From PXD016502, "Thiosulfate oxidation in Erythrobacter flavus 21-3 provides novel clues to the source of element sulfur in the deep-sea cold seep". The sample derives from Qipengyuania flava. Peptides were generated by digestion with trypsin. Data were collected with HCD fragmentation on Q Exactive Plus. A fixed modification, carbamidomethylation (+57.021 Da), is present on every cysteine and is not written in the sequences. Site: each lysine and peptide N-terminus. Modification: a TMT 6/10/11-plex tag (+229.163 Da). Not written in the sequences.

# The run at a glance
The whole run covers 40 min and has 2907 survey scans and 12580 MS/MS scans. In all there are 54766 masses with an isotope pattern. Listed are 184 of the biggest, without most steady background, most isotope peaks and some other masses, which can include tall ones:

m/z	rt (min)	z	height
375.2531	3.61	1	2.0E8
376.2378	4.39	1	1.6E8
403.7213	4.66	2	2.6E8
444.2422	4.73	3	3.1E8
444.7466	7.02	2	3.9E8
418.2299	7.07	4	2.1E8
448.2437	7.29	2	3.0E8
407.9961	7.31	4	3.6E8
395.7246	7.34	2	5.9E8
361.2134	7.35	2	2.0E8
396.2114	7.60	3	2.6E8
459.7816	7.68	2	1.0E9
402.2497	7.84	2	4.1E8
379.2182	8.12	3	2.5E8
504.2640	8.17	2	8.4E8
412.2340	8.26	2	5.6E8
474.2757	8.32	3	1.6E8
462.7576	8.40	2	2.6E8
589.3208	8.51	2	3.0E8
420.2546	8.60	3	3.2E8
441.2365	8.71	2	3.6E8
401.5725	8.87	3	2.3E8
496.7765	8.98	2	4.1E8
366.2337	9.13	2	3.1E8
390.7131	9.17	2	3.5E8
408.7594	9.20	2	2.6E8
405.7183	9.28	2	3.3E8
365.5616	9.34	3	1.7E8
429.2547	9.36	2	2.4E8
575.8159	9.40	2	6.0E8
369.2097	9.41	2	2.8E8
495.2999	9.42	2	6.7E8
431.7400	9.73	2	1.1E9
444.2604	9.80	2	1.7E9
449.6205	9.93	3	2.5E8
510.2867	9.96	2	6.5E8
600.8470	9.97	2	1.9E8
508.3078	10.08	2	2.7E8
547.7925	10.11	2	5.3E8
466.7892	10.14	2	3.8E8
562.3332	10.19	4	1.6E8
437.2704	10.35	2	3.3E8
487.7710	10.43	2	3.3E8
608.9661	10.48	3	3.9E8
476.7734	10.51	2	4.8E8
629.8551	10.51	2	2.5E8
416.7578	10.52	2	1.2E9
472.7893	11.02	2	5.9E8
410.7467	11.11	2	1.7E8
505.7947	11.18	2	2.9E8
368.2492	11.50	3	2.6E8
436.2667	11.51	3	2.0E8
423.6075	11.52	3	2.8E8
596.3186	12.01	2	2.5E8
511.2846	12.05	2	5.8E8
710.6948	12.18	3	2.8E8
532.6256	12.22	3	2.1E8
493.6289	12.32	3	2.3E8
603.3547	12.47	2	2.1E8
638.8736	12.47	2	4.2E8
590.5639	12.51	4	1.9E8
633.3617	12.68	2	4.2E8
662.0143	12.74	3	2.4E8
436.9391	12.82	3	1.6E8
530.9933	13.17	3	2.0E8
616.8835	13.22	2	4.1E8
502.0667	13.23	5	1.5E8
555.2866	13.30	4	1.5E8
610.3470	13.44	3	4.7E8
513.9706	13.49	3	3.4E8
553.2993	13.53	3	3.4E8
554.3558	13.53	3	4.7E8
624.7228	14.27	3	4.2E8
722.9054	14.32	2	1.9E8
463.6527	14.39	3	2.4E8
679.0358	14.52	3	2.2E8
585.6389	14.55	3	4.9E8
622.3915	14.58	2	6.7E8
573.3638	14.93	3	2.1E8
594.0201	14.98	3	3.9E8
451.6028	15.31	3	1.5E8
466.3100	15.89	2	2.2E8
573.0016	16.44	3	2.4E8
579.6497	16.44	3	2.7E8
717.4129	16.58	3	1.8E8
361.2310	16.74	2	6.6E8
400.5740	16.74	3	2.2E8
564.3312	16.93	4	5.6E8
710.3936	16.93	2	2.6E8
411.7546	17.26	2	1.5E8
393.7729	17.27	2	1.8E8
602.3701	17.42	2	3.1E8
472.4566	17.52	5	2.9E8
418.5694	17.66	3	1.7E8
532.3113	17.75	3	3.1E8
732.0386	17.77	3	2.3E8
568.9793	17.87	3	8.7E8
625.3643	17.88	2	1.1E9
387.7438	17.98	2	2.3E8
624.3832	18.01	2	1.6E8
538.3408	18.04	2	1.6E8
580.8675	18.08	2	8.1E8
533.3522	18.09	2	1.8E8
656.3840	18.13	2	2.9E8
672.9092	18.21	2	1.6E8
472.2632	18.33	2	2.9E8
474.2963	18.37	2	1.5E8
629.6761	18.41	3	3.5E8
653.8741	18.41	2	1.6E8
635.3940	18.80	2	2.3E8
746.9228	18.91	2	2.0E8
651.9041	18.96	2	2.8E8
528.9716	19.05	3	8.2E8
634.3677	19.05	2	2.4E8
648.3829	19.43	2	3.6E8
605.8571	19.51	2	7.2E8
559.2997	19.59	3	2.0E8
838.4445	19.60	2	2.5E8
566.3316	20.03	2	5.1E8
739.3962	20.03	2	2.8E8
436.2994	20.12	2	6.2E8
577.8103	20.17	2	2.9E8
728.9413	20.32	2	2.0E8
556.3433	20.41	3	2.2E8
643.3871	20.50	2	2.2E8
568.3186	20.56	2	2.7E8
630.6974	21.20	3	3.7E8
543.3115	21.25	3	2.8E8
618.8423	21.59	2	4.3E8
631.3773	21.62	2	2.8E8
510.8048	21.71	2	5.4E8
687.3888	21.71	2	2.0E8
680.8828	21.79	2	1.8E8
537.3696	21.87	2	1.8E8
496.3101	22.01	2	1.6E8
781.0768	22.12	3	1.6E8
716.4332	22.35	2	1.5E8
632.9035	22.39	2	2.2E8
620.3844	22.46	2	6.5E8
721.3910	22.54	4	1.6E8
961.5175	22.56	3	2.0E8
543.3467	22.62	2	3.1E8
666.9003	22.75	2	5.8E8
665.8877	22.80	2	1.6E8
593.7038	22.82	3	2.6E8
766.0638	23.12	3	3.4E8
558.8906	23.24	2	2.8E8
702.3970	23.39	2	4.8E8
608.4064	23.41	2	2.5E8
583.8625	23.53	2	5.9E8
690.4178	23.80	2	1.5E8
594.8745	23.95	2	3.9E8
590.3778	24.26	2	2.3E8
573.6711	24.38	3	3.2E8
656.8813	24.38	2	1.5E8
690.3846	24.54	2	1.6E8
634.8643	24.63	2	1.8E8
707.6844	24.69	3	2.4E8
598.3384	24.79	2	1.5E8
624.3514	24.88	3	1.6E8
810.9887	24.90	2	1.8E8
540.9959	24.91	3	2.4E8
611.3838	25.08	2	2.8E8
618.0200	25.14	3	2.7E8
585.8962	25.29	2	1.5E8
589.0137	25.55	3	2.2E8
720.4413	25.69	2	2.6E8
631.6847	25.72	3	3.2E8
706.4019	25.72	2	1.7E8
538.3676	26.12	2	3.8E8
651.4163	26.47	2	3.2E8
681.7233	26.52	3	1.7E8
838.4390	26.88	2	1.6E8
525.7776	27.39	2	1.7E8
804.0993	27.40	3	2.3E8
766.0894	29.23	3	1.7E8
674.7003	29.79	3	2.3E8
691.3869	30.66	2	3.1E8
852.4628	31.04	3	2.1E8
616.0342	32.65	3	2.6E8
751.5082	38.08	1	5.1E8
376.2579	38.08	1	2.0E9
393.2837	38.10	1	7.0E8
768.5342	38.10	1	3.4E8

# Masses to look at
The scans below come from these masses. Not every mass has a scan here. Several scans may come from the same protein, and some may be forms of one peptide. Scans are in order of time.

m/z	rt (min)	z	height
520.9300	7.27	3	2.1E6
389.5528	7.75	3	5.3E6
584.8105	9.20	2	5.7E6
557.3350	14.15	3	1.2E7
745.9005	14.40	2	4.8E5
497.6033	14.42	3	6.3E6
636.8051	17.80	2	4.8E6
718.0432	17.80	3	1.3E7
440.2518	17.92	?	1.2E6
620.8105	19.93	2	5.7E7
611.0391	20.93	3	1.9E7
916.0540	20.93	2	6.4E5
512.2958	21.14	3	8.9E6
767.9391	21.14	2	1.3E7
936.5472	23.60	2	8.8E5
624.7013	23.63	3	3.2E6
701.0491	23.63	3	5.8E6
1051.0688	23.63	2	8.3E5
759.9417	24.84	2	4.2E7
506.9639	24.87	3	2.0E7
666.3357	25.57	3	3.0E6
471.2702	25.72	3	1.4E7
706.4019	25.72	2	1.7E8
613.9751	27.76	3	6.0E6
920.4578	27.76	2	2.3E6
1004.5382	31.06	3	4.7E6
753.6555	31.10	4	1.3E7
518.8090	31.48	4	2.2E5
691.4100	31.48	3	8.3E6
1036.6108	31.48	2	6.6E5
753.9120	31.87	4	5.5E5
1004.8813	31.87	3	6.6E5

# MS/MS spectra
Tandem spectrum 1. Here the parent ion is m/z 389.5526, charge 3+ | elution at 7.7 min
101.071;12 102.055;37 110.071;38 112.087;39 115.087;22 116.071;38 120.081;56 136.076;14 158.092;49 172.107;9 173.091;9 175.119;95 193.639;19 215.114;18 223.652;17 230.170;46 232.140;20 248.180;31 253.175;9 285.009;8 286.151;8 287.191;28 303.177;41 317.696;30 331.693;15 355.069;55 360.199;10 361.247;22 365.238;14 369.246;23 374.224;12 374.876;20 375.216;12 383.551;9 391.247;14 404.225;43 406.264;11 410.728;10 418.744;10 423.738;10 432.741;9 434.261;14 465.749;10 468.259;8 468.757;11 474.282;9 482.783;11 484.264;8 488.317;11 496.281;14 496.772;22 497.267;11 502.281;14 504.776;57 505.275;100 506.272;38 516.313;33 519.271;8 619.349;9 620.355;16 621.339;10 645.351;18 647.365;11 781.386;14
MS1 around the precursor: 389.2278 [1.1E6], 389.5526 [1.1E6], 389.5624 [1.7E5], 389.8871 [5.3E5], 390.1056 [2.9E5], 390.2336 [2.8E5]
Possible sequences:
1. RFETTAGR, secure, 99%
What each peak is:
y(1) 175.119
y(2) 232.140
y(3) 303.177
y(4) 404.225
y(5) 505.275
y(7) 781.386
b(1)^2+ 193.639
b(3)^2+ 331.693
b(5)^2+ 432.741
b(6)^2+ 468.259
b(7)^2+ 496.772
y(1)-NH3 158.092
y(2)-NH3 215.114
y(3)-NH3 286.151
b(2)-NH3 516.313
b(3)-NH3 645.351
b(5)-H2O^2+ 423.738
parent-H2O^3+ 383.551
internal TA 173.091
Imm-E 102.055
Imm-R-NH3 112.087
Imm-F 120.081
intact tag 230.170

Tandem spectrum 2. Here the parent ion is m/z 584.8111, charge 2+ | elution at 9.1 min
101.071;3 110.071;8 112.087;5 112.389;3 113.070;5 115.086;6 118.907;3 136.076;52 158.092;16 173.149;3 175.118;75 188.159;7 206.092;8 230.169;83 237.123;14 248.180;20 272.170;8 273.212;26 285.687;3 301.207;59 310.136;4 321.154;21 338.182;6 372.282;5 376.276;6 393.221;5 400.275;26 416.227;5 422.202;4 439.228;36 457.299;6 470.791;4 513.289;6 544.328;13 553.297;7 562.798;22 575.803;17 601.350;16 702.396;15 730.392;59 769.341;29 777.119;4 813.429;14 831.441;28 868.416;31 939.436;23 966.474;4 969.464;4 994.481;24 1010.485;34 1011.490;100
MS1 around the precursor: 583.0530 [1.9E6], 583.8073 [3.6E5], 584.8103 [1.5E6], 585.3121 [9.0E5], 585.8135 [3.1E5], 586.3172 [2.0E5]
Possible sequences:
1. AVGSGETYR, secure, 99%
What each peak is:
y(1) 175.118
y(2) 338.182
y(3) 439.228
y(7) 769.341
y(8) 868.416
b(1) 301.207
b(2) 400.275
b(3) 457.299
b(4) 544.328
b(5) 601.350
b(6) 730.392
b(7) 831.441
y(1)-NH3 158.092
y(2)-NH3 321.154
y(3)-NH3 422.202
b(7)-H2O 813.429
a(1) 273.212
a(2) 372.282
a(6) 702.396
parent-H2O^2+ 575.803
Imm-R-NH3 112.087
Imm-Y 136.076
intact tag 230.169

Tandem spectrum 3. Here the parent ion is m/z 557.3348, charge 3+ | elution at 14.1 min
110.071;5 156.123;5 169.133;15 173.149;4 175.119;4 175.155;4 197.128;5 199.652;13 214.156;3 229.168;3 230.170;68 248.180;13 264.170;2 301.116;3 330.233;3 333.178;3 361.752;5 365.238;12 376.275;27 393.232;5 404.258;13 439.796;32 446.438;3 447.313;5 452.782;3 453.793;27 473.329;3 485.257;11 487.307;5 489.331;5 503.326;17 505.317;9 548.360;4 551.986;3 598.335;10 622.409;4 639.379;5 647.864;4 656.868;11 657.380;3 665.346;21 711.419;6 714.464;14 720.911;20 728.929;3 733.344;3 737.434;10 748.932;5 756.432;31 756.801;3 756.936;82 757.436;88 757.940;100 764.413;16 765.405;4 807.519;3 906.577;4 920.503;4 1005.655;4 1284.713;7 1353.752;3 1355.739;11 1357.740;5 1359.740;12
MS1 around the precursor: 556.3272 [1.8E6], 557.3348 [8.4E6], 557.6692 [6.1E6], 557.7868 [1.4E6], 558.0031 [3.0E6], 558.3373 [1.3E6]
Possible sequences:
1. YKGVVCEK, secure, 99%
What each peak is:
y(1) 376.275
y(2) 505.317
y(3) 665.346
y(3)^2+ 333.178
y(4) 764.413
y(6) 920.503
y(7)^2+ 639.379
b(1) 393.232
b(3)^2+ 404.258
b(4) 906.577
b(4)^2+ 453.793
b(5) 1005.655
b(5)^2+ 503.326
b(7)^2+ 647.864
y(2)-H2O 487.307
a(1) 365.238
intact tag 230.170

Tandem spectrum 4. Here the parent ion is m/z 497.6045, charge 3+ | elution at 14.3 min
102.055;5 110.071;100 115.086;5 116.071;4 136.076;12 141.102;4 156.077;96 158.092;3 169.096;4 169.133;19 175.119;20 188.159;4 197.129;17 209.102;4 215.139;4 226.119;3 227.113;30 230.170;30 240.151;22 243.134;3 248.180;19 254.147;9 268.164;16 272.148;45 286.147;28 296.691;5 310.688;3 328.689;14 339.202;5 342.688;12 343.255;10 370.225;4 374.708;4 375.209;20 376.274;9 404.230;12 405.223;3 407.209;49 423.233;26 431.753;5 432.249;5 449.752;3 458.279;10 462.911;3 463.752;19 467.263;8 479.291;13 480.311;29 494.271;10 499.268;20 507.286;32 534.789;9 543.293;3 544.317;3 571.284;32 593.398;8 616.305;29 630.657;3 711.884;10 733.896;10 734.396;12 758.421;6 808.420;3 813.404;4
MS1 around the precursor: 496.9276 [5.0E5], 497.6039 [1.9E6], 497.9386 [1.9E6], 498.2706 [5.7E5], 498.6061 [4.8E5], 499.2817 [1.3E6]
Possible sequences:
1. M[Oxidation]GHIELAAPVAH, secure, 99%
What each peak is:
y(1) 156.077
y(2) 227.113
y(4) 423.233
y(5) 494.271
b(3) 571.284
b(3)^2+ 286.147
b(4)^2+ 342.688
b(5) 813.404
b(5)^2+ 407.209
b(6)^2+ 463.752
b(7)^2+ 499.268
b(8)^2+ 534.789
y(2)-H2O 209.102
y(4)-H2O 405.223
b(2)-CH4SO 370.225
b(3)-CH4SO 507.286
a(3) 543.293
internal AP-CO 141.102
internal AP 169.096
internal PV-CO 169.133
internal PV 197.129
internal IE-CO 215.139
internal IE 243.134
internal APV 268.164
internal AAPV 339.202
Imm-E 102.055
Imm-H 110.071
intact tag 230.170

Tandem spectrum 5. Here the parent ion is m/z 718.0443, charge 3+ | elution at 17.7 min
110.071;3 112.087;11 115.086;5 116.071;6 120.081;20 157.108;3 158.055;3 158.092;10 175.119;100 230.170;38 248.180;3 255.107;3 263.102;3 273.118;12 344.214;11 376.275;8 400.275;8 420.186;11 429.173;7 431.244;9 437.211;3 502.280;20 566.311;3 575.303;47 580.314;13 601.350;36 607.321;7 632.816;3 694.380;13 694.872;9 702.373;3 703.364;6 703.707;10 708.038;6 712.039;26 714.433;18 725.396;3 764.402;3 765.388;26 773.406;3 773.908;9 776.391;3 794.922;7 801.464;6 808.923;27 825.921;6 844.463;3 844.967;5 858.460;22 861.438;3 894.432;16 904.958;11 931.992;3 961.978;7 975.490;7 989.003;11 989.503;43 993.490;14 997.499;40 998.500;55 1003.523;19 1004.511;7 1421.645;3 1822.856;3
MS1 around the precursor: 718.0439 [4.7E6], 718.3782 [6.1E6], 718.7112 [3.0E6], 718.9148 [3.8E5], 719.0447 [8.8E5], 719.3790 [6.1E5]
Possible sequences:
1. NSAVISSDRVEGTAVFDR, secure, 99%
What each peak is:
y(1) 175.119
y(3) 437.211
y(5) 607.321
y(7) 765.388
y(8) 894.432
y(9) 993.490
y(10)^2+ 575.303
y(11)^2+ 632.816
y(14)^2+ 776.391
y(15)^2+ 825.921
y(16)^2+ 861.438
y(17)^2+ 904.958
b(1) 344.214
b(2) 431.244
b(3) 502.280
b(4) 601.350
b(5) 714.433
b(6) 801.464
b(8) 1003.523
b(9)^2+ 580.314
b(11)^2+ 694.380
b(13)^2+ 773.406
b(14)^2+ 808.923
b(15)^2+ 858.460
b(16)^2+ 931.992
b(17)^2+ 989.503
y(1)-H2O 157.108
y(1)-NH3 158.092
y(2)-NH3 273.118
y(3)-NH3 420.186
y(9)-H2O 975.490
y(13)-NH3 1421.645
b(13)-H2O^2+ 764.402
parent-H2O^3+ 712.039
internal FD 263.102
Imm-R-NH3 112.087
Imm-F 120.081
intact tag 230.170

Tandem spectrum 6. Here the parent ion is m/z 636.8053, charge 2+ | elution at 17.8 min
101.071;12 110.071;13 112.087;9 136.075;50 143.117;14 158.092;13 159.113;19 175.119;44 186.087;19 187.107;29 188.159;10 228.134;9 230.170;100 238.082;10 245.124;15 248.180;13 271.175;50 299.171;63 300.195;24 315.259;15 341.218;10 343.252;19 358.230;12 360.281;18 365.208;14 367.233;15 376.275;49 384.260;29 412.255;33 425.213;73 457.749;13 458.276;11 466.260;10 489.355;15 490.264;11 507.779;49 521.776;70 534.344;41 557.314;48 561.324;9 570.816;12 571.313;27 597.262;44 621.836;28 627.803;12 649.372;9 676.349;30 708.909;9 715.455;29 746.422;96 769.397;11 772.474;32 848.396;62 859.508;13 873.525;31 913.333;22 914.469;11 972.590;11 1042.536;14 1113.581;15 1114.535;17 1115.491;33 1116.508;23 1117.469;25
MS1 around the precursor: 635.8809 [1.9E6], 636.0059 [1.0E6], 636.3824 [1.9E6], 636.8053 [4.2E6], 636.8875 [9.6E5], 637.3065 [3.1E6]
Possible sequences:
1. IW[Dioxidation]DGDYSR, probable, 90%
What each peak is:
y(1) 175.119
y(3) 425.213
y(5) 597.262
b(1) 343.252
b(2) 561.324
b(3) 676.349
b(5) 848.396
y(1)-NH3 158.092
y(2)-NH3 245.124
y(7)-NH3 913.333
a(1) 315.259
parent-H2O^2+ 627.803
Imm-R-NH3 112.087
Imm-Y 136.075
intact tag 230.170

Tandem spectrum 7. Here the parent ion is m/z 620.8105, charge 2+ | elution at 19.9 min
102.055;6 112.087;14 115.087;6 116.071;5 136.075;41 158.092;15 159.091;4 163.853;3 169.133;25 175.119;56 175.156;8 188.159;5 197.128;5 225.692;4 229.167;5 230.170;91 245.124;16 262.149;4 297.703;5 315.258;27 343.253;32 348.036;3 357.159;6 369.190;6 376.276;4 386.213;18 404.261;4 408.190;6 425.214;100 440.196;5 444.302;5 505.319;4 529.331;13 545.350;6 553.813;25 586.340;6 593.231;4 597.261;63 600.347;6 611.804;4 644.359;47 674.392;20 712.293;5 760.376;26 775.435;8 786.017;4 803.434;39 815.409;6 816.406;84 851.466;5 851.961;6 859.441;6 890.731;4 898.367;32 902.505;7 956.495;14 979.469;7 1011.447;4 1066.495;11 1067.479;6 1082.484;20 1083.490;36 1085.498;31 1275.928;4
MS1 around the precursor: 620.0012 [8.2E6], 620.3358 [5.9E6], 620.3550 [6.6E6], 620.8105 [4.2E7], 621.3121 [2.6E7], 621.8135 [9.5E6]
Against scan 6, the neutral mass is about 31.99 Da lighter. The peaks in common include scan 6's b(1), y(1), y(3) and y(5). Moved by the same mass: scan 6's b(2) to 529.331, b(3) to 644.359, b(5) to 816.406.
Possible sequences:
1. IWDGDYSR, secure, 99%
What each peak is:
y(1) 175.119
y(2) 262.149
y(3) 425.214
y(5) 597.261
y(6) 712.293
y(7) 898.367
b(1) 343.253
b(2) 529.331
b(3) 644.359
b(5) 816.406
b(6) 979.469
b(7) 1066.495
y(1)-NH3 158.092
y(2)-NH3 245.124
y(3)-NH3 408.190
a(1) 315.258
parent-H2O^2+ 611.804
Imm-R-NH3 112.087
Imm-Y 136.075
Imm-W 159.091
intact tag 230.170

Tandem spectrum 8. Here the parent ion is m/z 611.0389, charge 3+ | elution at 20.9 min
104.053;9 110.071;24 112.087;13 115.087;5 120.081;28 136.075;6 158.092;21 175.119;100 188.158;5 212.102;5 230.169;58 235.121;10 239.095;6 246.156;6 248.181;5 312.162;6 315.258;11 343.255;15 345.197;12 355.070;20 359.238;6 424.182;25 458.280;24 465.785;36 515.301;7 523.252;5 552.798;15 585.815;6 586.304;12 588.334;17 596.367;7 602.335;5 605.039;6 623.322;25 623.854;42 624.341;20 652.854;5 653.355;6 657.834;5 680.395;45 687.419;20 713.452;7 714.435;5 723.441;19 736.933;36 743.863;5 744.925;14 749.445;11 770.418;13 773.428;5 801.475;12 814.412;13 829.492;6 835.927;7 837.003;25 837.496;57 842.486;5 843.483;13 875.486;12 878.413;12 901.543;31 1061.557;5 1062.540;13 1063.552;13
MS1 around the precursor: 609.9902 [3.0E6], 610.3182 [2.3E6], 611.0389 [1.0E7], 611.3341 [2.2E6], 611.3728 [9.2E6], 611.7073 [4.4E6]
Possible sequences:
1. LDKDTSGALLIAR, secure, 99%
What each peak is:
y(1) 175.119
y(2) 246.156
y(3) 359.238
y(9) 901.543
y(11)^2+ 687.419
y(12)^2+ 744.925
b(1) 343.255
b(2) 458.280
b(4)^2+ 465.785
b(7)^2+ 588.334
b(8)^2+ 623.854
b(9)^2+ 680.395
b(10)^2+ 736.933
y(1)-NH3 158.092
a(1) 315.258
parent-H2O^3+ 605.039
Imm-R-NH3 112.087
intact tag 230.169

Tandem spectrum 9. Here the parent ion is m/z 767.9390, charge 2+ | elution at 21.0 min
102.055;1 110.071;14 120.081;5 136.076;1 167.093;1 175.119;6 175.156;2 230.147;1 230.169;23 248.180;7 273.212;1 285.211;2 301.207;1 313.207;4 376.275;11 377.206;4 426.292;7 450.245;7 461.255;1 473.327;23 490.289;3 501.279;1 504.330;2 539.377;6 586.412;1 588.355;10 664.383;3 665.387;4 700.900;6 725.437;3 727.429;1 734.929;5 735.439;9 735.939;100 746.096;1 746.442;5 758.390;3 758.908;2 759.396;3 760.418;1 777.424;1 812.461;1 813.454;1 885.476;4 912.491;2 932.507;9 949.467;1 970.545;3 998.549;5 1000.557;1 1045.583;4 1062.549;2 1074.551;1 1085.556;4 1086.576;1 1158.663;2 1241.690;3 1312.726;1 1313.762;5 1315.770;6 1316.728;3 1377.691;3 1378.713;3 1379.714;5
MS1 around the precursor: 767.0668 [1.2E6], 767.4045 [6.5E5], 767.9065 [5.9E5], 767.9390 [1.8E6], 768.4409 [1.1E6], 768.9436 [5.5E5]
Possible sequences:
1. M[Oxidation]LIGECLPK, secure, 99%
What each peak is:
y(1) 376.275
y(2) 473.327
y(3) 586.412
y(4) 746.442
y(6) 932.507
y(7) 1045.583
y(8) 1158.663
b(1) 377.206
b(2) 490.289
b(6) 949.467
b(7) 1062.549
b(2)-CH4SO 426.292
b(3)-CH4SO 539.377
b(5)-CH4SO 725.437
b(7)-CH4SO 998.549
parent-CH4SO^2+ 735.939
Imm-E 102.055
intact tag 230.169

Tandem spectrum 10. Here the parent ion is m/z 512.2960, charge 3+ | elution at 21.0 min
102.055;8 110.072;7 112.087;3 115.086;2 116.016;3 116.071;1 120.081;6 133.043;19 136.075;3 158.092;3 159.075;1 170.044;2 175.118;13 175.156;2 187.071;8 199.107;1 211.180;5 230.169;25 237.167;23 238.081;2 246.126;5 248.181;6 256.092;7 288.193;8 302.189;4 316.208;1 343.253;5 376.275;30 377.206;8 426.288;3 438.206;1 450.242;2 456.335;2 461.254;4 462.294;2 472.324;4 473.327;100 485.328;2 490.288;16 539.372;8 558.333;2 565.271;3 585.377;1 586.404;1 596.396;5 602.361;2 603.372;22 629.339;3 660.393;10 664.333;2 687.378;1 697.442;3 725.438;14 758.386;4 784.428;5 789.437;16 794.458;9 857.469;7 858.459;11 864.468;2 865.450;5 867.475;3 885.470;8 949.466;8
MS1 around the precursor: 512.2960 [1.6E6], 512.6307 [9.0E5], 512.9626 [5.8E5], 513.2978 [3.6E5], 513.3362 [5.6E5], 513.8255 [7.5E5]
Same neutral mass as scan 9, at another charge and at about the same time. The peaks in common include scan 9's b(1), b(2), b(6), y(1) and y(2).
Possible sequences:
1. M[Oxidation]LIGECLPK, secure, 99%
What each peak is:
y(1) 376.275
y(2) 473.327
y(2)^2+ 237.167
b(1) 377.206
b(2) 490.288
b(3) 603.372
b(4) 660.393
b(5) 789.437
b(6) 949.466
y(5)-H2O 857.469
y(5)-NH3 858.459
b(2)-CH4SO 426.288
b(3)-CH4SO 539.372
b(4)-CH4SO 596.396
b(5)-CH4SO 725.438
b(6)-CH4SO 885.470
a(2) 462.294
internal GE-CO 159.075
internal GE 187.071
Imm-E 102.055
Imm-C(cam) 133.043
intact tag 230.169

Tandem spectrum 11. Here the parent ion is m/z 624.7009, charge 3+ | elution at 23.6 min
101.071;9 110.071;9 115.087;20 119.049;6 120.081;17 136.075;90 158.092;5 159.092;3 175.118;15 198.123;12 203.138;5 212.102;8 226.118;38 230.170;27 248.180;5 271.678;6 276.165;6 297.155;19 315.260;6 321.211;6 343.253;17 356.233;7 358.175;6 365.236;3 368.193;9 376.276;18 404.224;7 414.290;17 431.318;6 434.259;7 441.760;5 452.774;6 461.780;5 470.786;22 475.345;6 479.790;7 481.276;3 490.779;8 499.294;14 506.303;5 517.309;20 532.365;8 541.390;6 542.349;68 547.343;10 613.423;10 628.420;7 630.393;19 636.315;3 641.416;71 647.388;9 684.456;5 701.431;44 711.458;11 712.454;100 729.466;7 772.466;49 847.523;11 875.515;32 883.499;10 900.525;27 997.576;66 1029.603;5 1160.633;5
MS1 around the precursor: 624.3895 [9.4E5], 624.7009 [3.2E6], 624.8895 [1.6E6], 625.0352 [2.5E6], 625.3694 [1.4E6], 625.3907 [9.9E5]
Possible sequences:
1. IAQVAYPQAALIQTR, secure, 99%
What each peak is:
y(1) 175.118
y(2) 276.165
y(3) 404.224
y(4) 517.309
y(5) 630.393
y(6) 701.431
y(7) 772.466
y(8) 900.525
y(9) 997.576
y(9)^2+ 499.294
y(10) 1160.633
b(1) 343.253
b(2) 414.290
b(3) 542.349
b(4) 641.416
b(5) 712.454
b(6) 875.515
y(1)-NH3 158.092
y(8)-NH3 883.499
y(8)-H2O^2+ 441.760
y(9)-NH3^2+ 490.779
a(1) 315.260
a(4) 613.423
a(5) 684.456
a(6) 847.523
internal PQ-CO 198.123
internal PQ 226.118
internal PQA 297.155
internal PQAA 368.193
internal PQAAL 481.276
Imm-Q 101.071
Imm-Y 136.075
intact tag 230.170

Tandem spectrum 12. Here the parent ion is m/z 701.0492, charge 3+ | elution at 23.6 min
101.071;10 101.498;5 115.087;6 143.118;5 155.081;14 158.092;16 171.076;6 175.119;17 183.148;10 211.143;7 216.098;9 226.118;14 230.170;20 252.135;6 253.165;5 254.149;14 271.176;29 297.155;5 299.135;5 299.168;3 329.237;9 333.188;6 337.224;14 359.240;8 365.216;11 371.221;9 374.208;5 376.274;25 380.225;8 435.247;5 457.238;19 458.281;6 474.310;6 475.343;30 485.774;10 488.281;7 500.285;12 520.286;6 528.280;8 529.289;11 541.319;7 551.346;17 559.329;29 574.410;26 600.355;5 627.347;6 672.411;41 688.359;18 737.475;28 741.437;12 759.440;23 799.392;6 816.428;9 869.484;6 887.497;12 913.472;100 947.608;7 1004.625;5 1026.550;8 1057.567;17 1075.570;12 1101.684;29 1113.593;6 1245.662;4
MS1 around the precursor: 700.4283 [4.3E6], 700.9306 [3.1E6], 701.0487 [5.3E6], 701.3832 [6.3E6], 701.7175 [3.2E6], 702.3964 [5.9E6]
Possible sequences:
1. VETLSQTSLPQAEEALR, secure, 99%
What each peak is:
y(1) 175.119
y(3) 359.240
y(4) 488.281
y(6) 688.359
y(7) 816.428
y(8) 913.472
y(8)^2+ 457.238
y(9) 1026.550
y(10) 1113.593
b(1) 329.237
b(2) 458.281
b(3) 559.329
b(4) 672.411
b(5) 759.440
b(6) 887.497
b(8) 1075.570
y(1)-NH3 158.092
y(2)-NH3 271.176
y(7)-NH3 799.392
b(3)-H2O 541.319
b(5)-H2O 741.437
b(6)-H2O 869.484
b(8)-H2O 1057.567
internal LP-CO 183.148
internal LP 211.143
internal SQ 216.098
internal PQ 226.118
internal PQA 297.155
Imm-Q 101.071
intact tag 230.170

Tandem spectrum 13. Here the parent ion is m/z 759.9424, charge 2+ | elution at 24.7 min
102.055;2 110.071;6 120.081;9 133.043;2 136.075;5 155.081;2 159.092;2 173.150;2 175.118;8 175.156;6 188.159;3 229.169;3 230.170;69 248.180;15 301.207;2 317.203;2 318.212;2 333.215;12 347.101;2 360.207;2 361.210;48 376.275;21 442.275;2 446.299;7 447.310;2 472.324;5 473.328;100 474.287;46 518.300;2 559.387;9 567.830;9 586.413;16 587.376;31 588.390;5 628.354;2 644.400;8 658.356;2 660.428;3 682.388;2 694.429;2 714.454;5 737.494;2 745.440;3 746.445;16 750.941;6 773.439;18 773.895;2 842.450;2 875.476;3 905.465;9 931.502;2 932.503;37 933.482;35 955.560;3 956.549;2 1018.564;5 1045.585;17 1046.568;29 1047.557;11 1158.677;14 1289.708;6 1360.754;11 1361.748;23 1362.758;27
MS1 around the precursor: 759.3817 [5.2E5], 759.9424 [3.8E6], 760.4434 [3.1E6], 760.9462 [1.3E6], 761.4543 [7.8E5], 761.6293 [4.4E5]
Compared with scan 9, this peptide measures about 15.99 Da lighter. Shared peaks include that scan's y(1), y(2), y(3), y(4), y(6), y(7) and y(8). Shifted by that mass: scan 9's b(1) to 361.210, b(2) to 474.287, b(6) to 933.482, b(7) to 1046.568.
Possible sequences:
1. MLIGECLPK, secure, 99%
What each peak is:
y(1) 376.275
y(2) 473.328
y(3) 586.413
y(4) 746.445
y(5) 875.476
y(6) 932.503
y(7) 1045.585
y(8) 1158.677
b(1) 361.210
b(2) 474.287
b(3) 587.376
b(4) 644.400
b(5) 773.439
b(6) 933.482
b(7) 1046.568
a(1) 333.215
a(2) 446.299
a(3) 559.387
a(7) 1018.564
parent-H2O^2+ 750.941
internal GEC 347.101
Imm-E 102.055
Imm-C(cam) 133.043
intact tag 230.170

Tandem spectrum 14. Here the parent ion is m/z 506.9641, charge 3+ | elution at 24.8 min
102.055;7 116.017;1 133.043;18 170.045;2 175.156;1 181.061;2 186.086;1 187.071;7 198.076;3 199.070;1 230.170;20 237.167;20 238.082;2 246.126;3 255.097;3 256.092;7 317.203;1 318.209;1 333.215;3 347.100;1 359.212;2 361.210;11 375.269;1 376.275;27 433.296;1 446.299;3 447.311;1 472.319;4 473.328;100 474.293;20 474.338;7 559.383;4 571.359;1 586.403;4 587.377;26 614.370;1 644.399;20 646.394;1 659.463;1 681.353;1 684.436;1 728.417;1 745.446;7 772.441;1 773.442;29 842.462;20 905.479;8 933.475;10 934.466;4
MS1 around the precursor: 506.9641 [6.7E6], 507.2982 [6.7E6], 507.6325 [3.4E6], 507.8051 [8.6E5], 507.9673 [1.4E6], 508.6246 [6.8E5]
The same neutral mass as scan 13, in a different charge state and at about the same time. The peaks in common include that scan's b(1), b(2), b(3), b(4), b(5), b(6), y(1) and y(2).
Possible sequences:
1. MLIGECLPK, secure, 99%
What each peak is:
y(1) 376.275
y(2) 473.328
y(2)^2+ 237.167
b(1) 361.210
b(2) 474.293
b(3) 587.377
b(4) 644.399
b(5) 773.442
b(6) 933.475
a(1) 333.215
a(2) 446.299
a(3) 559.383
a(5) 745.446
a(6) 905.479
internal GE 187.071
internal GEC 347.100
Imm-E 102.055
Imm-C(cam) 133.043
intact tag 230.170

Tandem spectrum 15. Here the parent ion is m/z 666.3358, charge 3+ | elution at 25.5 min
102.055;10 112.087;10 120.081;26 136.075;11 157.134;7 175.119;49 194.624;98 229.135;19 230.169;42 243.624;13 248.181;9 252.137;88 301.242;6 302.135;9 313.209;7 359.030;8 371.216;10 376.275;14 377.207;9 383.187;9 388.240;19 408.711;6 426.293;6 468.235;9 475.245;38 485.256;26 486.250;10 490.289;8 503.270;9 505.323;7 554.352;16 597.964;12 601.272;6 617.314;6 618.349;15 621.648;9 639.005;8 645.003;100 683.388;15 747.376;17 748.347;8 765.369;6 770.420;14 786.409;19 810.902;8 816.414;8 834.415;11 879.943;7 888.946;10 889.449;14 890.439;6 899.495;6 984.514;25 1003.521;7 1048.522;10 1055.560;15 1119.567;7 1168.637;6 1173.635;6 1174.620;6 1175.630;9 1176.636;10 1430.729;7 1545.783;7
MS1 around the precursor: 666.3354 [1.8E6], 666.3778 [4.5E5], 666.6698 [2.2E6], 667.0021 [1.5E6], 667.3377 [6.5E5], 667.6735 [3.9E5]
Possible sequences:
1. M[Oxidation]LQESVDALFDN[Deamidated]GRR, secure, 99%
What each peak is:
y(1) 175.119
y(3) 388.240
y(3)^2+ 194.624
y(4) 503.270
y(4)^2+ 252.137
y(6) 765.369
y(6)^2+ 383.187
y(8)^2+ 475.245
y(14)^2+ 810.902
b(1) 377.207
b(2) 490.289
b(3) 618.349
b(4) 747.376
b(5) 834.415
b(7) 1048.522
b(8) 1119.567
y(2)-H2O 313.209
y(3)-NH3 371.216
y(4)-H2O 485.256
y(4)-NH3 486.250
y(4)-NH3^2+ 243.624
y(5)-NH3 601.272
y(6)-NH3 748.347
b(2)-CH4SO 426.293
b(3)-CH4SO 554.352
b(4)-CH4SO 683.388
b(5)-CH4SO 770.420
b(5)-H2O 816.414
b(7)-CH4SO 984.514
b(8)-CH4SO 1055.560
b(9)-CH4SO 1168.637
b(11)-CH4SO 1430.729
parent-CH4SO^3+ 645.003
internal SVD 302.135
Imm-E 102.055
Imm-R-NH3 112.087
Imm-F 120.081
intact tag 230.169

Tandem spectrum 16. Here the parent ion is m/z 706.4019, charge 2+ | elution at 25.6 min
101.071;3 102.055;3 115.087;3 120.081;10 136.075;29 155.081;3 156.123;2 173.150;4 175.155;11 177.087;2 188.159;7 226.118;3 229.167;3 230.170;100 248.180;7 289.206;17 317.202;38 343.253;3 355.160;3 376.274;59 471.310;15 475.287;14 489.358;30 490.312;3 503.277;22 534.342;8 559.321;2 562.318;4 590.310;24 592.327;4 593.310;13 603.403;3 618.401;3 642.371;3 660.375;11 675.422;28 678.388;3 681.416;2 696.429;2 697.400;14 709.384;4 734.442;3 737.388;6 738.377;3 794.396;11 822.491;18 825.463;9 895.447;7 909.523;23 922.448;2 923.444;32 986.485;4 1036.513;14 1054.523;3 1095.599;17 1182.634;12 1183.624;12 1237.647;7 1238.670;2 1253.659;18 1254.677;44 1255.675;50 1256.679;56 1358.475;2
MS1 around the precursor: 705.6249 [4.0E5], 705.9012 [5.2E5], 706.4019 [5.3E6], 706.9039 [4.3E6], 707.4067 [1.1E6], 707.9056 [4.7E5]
Possible sequences:
1. SWSFGEIK, secure, 99%
What each peak is:
y(1) 376.274
y(2) 489.358
y(3) 618.401
y(4) 675.422
y(5) 822.491
y(6) 909.523
y(7) 1095.599
b(1) 317.202
b(2) 503.277
b(3) 590.310
b(4) 737.388
b(5) 794.396
b(6) 923.444
a(1) 289.206
a(2) 475.287
a(3) 562.318
a(4) 709.384
a(6) 895.447
parent-H2O^2+ 697.400
Imm-E 102.055
Imm-F 120.081
intact tag 230.170

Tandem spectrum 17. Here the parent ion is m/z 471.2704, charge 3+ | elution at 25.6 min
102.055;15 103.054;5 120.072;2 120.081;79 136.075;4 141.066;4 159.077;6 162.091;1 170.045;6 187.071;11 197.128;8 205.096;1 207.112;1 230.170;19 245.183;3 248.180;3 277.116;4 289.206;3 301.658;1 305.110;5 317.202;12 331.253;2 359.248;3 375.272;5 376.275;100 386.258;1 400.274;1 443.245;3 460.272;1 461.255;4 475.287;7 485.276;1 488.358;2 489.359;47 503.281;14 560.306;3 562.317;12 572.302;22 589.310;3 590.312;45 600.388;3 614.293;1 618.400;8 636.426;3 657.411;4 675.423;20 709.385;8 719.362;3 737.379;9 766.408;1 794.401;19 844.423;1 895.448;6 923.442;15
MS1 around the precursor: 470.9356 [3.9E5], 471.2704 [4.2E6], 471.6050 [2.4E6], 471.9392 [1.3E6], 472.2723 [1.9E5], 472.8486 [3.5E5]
The same neutral mass as scan 16, in a different charge state and at about the same time. Recurring here: that scan's b(3), b(4), b(5), b(6), y(1), y(2), y(3) and y(4).
Possible sequences:
1. SWSFGEIK, secure, 99%
What each peak is:
y(1) 376.275
y(2) 489.359
y(2)^2+ 245.183
y(3) 618.400
y(4) 675.423
b(1) 317.202
b(2) 503.281
b(3) 590.312
b(4) 737.379
b(5) 794.401
b(6) 923.442
y(1)-NH3 359.248
y(3)-H2O 600.388
y(4)-H2O 657.411
b(3)-H2O 572.302
a(1) 289.206
a(2) 475.287
a(3) 562.317
a(4) 709.385
a(5) 766.408
a(6) 895.448
internal GE-CO 159.077
internal GE 187.071
internal FG 205.096
Imm-E 102.055
Imm-F 120.081
intact tag 230.170

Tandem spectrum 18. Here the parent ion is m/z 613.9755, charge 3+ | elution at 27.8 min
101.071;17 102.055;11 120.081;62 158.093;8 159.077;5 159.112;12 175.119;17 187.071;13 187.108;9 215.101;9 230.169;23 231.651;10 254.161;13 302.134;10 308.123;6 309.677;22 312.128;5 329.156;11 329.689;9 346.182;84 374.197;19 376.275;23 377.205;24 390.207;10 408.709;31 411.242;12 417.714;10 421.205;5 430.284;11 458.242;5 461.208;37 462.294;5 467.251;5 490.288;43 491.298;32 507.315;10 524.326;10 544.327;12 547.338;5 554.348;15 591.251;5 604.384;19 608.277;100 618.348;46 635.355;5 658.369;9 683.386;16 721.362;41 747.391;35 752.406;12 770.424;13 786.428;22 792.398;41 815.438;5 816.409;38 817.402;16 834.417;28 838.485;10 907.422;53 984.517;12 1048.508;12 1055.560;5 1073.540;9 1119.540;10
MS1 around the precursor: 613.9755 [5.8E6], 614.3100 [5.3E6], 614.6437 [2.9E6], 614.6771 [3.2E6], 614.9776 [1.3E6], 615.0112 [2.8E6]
Compared with scan 15, this peptide measures about 157.08 Da lighter. Recurring here: scan 15's b(1), b(2), b(3), b(4), b(5), b(7) and y(1). Moved by the same mass: that scan's y(4) to 346.182 (y(3) here), y(6) to 608.277 (y(5) here).
Possible sequences:
1. M[Oxidation]LQESVDALFDNGR, secure, 99%
What each peak is:
y(1) 175.119
y(3) 346.182
y(4) 461.208
y(5) 608.277
y(6) 721.362
y(7) 792.398
y(8) 907.422
b(1) 377.205
b(2) 490.288
b(3) 618.348
b(4) 747.391
b(5) 834.417
b(7) 1048.508
b(8) 1119.540
y(1)-NH3 158.093
y(3)-NH3 329.156
y(5)-NH3 591.251
b(3)-CH4SO 554.348
b(4)-CH4SO 683.386
b(5)-CH4SO 770.424
b(5)-H2O 816.409
b(5)-NH3 817.402
b(7)-CH4SO 984.517
b(8)-CH4SO 1055.560
a(2) 462.294
internal DA-CO 159.077
internal SV-CO 159.112
internal DA 187.071
internal SV 187.108
internal VD 215.101
internal SVD 302.134
Imm-Q 101.071
Imm-E 102.055
Imm-F 120.081
intact tag 230.169
Likely also present: SLNNQFASFIDK (3+), giving y(1) 376.275, b(2) 430.284, y(2) 491.298, b(3) 544.327, y(3) 604.384, b(4) 658.369, b(5) 786.428, y(5) 838.485

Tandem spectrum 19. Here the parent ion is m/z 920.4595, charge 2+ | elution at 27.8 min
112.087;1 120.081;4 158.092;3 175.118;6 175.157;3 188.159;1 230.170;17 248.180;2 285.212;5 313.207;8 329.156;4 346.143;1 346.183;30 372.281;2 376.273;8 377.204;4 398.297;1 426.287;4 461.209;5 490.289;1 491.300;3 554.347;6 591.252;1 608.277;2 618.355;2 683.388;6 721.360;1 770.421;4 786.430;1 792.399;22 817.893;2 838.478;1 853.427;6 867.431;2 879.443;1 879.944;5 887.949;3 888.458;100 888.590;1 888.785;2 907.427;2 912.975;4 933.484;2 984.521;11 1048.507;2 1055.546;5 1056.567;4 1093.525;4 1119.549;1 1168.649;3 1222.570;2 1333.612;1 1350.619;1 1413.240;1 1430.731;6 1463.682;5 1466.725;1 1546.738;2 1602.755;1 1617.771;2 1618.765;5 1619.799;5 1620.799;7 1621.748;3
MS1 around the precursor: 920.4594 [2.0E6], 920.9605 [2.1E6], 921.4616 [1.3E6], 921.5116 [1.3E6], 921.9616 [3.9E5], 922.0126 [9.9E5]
Same neutral mass as scan 18, at another charge and at about the same time. Shared peaks include that scan's b(8), y(1), y(3), y(4), y(5), y(6), y(7) and y(8).
Possible sequences:
1. M[Oxidation]LQESVDALFDNGR, secure, 99%
What each peak is:
y(1) 175.118
y(3) 346.183
y(4) 461.209
y(5) 608.277
y(6) 721.360
y(7) 792.399
y(8) 907.427
y(10) 1093.525
y(11) 1222.570
y(12) 1350.619
b(1) 377.204
b(2) 490.289
b(3) 618.355
b(6) 933.484
b(7) 1048.507
b(8) 1119.549
y(1)-NH3 158.092
y(3)-NH3 329.156
y(5)-NH3 591.252
y(12)-NH3 1333.612
b(2)-CH4SO 426.287
b(3)-CH4SO 554.347
b(4)-CH4SO 683.388
b(5)-CH4SO 770.421
b(7)-CH4SO 984.521
b(11)-CH4SO 1430.731
parent-CH4SO^2+ 888.458
Imm-R-NH3 112.087
Imm-F 120.081
intact tag 230.170

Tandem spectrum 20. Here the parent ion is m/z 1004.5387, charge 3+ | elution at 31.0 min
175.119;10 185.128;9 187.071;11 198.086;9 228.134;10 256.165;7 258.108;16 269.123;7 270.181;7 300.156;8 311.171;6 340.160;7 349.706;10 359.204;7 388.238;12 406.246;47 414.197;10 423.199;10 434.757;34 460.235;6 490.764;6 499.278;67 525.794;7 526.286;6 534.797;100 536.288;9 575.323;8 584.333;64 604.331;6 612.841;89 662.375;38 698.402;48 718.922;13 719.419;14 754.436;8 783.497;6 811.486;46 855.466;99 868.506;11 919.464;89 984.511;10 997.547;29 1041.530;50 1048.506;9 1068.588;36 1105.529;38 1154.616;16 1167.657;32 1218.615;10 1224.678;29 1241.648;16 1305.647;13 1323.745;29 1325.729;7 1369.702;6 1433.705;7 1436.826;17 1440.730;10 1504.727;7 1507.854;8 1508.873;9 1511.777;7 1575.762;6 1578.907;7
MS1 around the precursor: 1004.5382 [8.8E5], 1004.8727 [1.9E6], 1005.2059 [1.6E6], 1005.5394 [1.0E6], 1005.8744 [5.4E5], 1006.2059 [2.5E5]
Possible sequences:
1. GTPVNIGEAVGVIAAQSIGEPGTQLTM[Oxidation]R, secure, 99%
What each peak is:
y(1) 175.119
y(3) 423.199
y(4) 536.288
y(8) 919.464
y(8)^2+ 460.235
y(9) 1048.506
y(10) 1105.529
y(11) 1218.615
y(12) 1305.647
y(13) 1433.705
y(14) 1504.727
y(15) 1575.762
b(2) 388.238
b(5) 698.402
b(6) 811.486
b(7) 868.506
b(8) 997.547
b(9) 1068.588
b(10) 1167.657
b(11) 1224.678
b(12) 1323.745
b(13) 1436.826
b(14) 1507.854
b(15) 1578.907
y(3)-CH4SO 359.204
y(8)-CH4SO 855.466
y(9)-CH4SO 984.511
y(10)-CH4SO 1041.530
y(11)-CH4SO 1154.616
y(12)-CH4SO 1241.648
y(13)-CH4SO 1369.702
y(15)-CH4SO 1511.777
internal AVG 228.134
internal VGV 256.165
internal GEA 258.108
internal GVI 270.181
internal IGE 300.156
internal PVN 311.171
internal NIGE 414.197

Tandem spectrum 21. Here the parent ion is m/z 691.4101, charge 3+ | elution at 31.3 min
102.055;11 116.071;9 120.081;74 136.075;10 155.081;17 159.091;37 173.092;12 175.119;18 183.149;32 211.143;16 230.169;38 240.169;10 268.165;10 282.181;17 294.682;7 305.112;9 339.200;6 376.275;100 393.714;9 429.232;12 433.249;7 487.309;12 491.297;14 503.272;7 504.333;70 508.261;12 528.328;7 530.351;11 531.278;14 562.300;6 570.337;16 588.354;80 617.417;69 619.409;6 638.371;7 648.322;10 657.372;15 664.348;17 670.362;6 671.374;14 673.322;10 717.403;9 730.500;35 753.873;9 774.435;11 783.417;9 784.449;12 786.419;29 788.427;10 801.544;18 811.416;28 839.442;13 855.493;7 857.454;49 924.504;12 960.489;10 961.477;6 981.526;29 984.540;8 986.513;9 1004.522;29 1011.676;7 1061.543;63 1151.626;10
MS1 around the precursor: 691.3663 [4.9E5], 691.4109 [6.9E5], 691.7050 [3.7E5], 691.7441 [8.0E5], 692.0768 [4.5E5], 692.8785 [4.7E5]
Possible sequences:
1. ALNEEAFGPLAILQK, secure, 99%
What each peak is:
y(1) 376.275
y(2) 504.333
y(3) 617.417
y(4) 730.500
y(5) 801.544
y(7) 1011.676
b(3) 528.328
b(4) 657.372
b(5) 786.419
b(6) 857.454
b(7) 1004.522
b(8) 1061.543
y(2)-NH3 487.309
b(6)-H2O 839.442
b(7)-H2O 986.513
internal GP 155.081
internal PL-CO 183.149
internal PL 211.143
internal GPL 268.165
internal PLA 282.181
internal GPLA 339.200
Imm-E 102.055
Imm-F 120.081
intact tag 230.169

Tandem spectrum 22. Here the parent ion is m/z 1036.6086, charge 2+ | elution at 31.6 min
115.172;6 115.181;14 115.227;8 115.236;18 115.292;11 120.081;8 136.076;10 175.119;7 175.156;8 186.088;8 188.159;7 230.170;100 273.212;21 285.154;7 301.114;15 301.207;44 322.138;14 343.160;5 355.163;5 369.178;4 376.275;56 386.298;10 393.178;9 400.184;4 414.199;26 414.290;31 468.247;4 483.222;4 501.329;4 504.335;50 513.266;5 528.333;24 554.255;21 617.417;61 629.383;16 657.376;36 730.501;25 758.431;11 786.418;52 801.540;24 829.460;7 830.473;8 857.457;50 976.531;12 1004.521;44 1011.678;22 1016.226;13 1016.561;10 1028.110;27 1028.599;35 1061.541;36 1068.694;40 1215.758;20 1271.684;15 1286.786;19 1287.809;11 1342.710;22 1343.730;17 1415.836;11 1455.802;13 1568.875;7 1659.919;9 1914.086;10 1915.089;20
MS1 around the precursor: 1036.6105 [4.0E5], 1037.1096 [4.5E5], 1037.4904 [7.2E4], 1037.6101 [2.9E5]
Same neutral mass as scan 21, in a different charge state and at about the same time. The peaks in common include scan 21's b(7), b(8), y(1), y(2), y(3), y(4), y(5) and y(7).
Possible sequences:
1. ALNEEAFGPLAILQK, secure, 99%
What each peak is:
y(1) 376.275
y(2) 504.335
y(3) 617.417
y(4) 730.501
y(5) 801.540
y(7) 1011.678
y(8) 1068.694
y(9) 1215.758
y(10) 1286.786
y(11) 1415.836
b(1) 301.207
b(2) 414.290
b(3) 528.333
b(4) 657.376
b(5) 786.418
b(6) 857.457
b(7) 1004.521
b(8) 1061.541
b(10) 1271.684
b(11) 1342.710
b(12) 1455.802
b(13) 1568.875
a(1) 273.212
a(2) 386.298
a(4) 629.383
a(6) 829.460
a(7) 976.531
parent-NH3^2+ 1028.110
Imm-F 120.081
intact tag 230.170

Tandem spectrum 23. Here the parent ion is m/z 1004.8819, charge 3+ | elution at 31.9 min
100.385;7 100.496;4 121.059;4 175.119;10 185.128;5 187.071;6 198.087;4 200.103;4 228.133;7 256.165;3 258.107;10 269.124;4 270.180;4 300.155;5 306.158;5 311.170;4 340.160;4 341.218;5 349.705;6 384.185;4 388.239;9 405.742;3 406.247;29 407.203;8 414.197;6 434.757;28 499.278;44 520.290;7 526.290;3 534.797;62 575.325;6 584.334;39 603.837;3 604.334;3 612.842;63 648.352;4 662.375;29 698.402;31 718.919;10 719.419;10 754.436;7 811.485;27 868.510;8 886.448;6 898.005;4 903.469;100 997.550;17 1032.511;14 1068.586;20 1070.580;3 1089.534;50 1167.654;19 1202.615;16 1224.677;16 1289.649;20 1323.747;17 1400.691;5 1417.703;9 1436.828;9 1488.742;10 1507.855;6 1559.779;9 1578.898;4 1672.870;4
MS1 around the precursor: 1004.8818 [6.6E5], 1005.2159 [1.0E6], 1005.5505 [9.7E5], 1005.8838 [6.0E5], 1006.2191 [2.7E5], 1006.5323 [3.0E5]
Possible sequences:
1. GTPVNIGEAVGVIAAQSIGEP[Oxidation]GTQLTMR via the M+1 peak, probable, 90%
What each peak is:
y(1) 175.119
y(2) 306.158
y(3) 407.203
y(4) 520.290
y(5) 648.352
b(2) 388.239
b(5) 698.402
b(6) 811.485
b(7) 868.510
b(8) 997.550
b(9) 1068.586
b(10) 1167.654
b(11) 1224.677
b(12) 1323.747
b(13) 1436.828
b(14) 1507.855
b(15) 1578.898
internal AVG 228.133
internal VGV 256.165
internal GEA 258.107
internal GVI 270.180
internal IGE 300.155
internal PVN 311.170
internal GVIA 341.218
internal NIGE 414.197

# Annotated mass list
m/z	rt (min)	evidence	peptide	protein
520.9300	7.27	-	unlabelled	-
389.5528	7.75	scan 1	RFETTAGR	rpoC
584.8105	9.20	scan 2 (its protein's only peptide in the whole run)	AVGSGETYR	NADP oxidoreductase (A0A3T1CJD6) (rests on one peptide)
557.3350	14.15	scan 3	YKGVVCEK	rpoC
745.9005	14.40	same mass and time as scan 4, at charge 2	M[Oxidation]GHIELAAPVAH	rpoC
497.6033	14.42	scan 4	M[Oxidation]GHIELAAPVAH	rpoC
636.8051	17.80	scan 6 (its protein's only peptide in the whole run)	IW[Dioxidation]DGDYSR	purC (rests on one peptide)
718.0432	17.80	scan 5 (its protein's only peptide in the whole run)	NSAVISSDRVEGTAVFDR	PRC-barrel domain containing protein (A0A5P6N9K6) (rests on one peptide)
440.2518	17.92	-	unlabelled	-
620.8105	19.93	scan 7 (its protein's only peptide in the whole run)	IWDGDYSR	purC (rests on one peptide)
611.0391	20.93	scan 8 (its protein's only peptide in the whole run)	LDKDTSGALLIAR	RluA family pseudouridine synthase (A0A5P6NCU0) (rests on one peptide)
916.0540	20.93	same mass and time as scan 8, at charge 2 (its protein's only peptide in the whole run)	LDKDTSGALLIAR	RluA family pseudouridine synthase (A0A5P6NCU0) (rests on one peptide)
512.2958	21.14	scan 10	M[Oxidation]LIGECLPK	rpoC
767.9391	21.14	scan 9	M[Oxidation]LIGECLPK	rpoC
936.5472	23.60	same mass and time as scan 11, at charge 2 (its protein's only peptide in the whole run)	IAQVAYPQAALIQTR	alr (rests on one peptide)
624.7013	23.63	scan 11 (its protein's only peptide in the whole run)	IAQVAYPQAALIQTR	alr (rests on one peptide)
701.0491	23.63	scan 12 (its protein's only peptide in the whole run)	VETLSQTSLPQAEEALR	TolC family protein (A0A222EWM3) (rests on one peptide)
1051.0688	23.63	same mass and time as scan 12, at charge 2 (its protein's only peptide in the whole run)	VETLSQTSLPQAEEALR	TolC family protein (A0A222EWM3) (rests on one peptide)
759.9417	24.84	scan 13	MLIGECLPK	rpoC
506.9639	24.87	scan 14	MLIGECLPK	rpoC
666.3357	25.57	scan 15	M[Oxidation]LQESVDALFDN[Deamidated]GRR	rpoC
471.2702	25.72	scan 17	SWSFGEIK	rpoC
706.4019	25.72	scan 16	SWSFGEIK	rpoC
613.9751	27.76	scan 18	M[Oxidation]LQESVDALFDNGR	rpoC
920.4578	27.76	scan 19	M[Oxidation]LQESVDALFDNGR	rpoC
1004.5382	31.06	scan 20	GTPVNIGEAVGVIAAQSIGEPGTQLTM[Oxidation]R	rpoC
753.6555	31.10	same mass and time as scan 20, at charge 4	GTPVNIGEAVGVIAAQSIGEPGTQLTM[Oxidation]R	rpoC
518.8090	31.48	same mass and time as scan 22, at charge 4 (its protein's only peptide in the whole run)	ALNEEAFGPLAILQK	Dehydrogenase (A0A3T1CK99) (rests on one peptide)
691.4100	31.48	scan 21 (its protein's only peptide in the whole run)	ALNEEAFGPLAILQK	Dehydrogenase (A0A3T1CK99) (rests on one peptide)
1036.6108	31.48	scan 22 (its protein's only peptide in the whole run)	ALNEEAFGPLAILQK	Dehydrogenase (A0A3T1CK99) (rests on one peptide)
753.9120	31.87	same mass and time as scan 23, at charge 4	GTPVNIGEAVGVIAAQSIGEP[Oxidation]GTQLTMR via the M+1 peak	rpoC
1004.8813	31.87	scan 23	GTPVNIGEAVGVIAAQSIGEP[Oxidation]GTQLTMR via the M+1 peak	rpoC

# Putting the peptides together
- Scans 1, 3, 4, 9, 10, 13, 14, 15, 16, 17, 18, 19, 20 and 23: 8 peptides of DNA-directed RNA polymerase subunit beta' (rpoC, A0A3T1CE65, Qipengyuania flava). These scans cover residues 32-39, 80-87, 102-113, 299-313, 578-594 and 913-940 of its 1442 residues.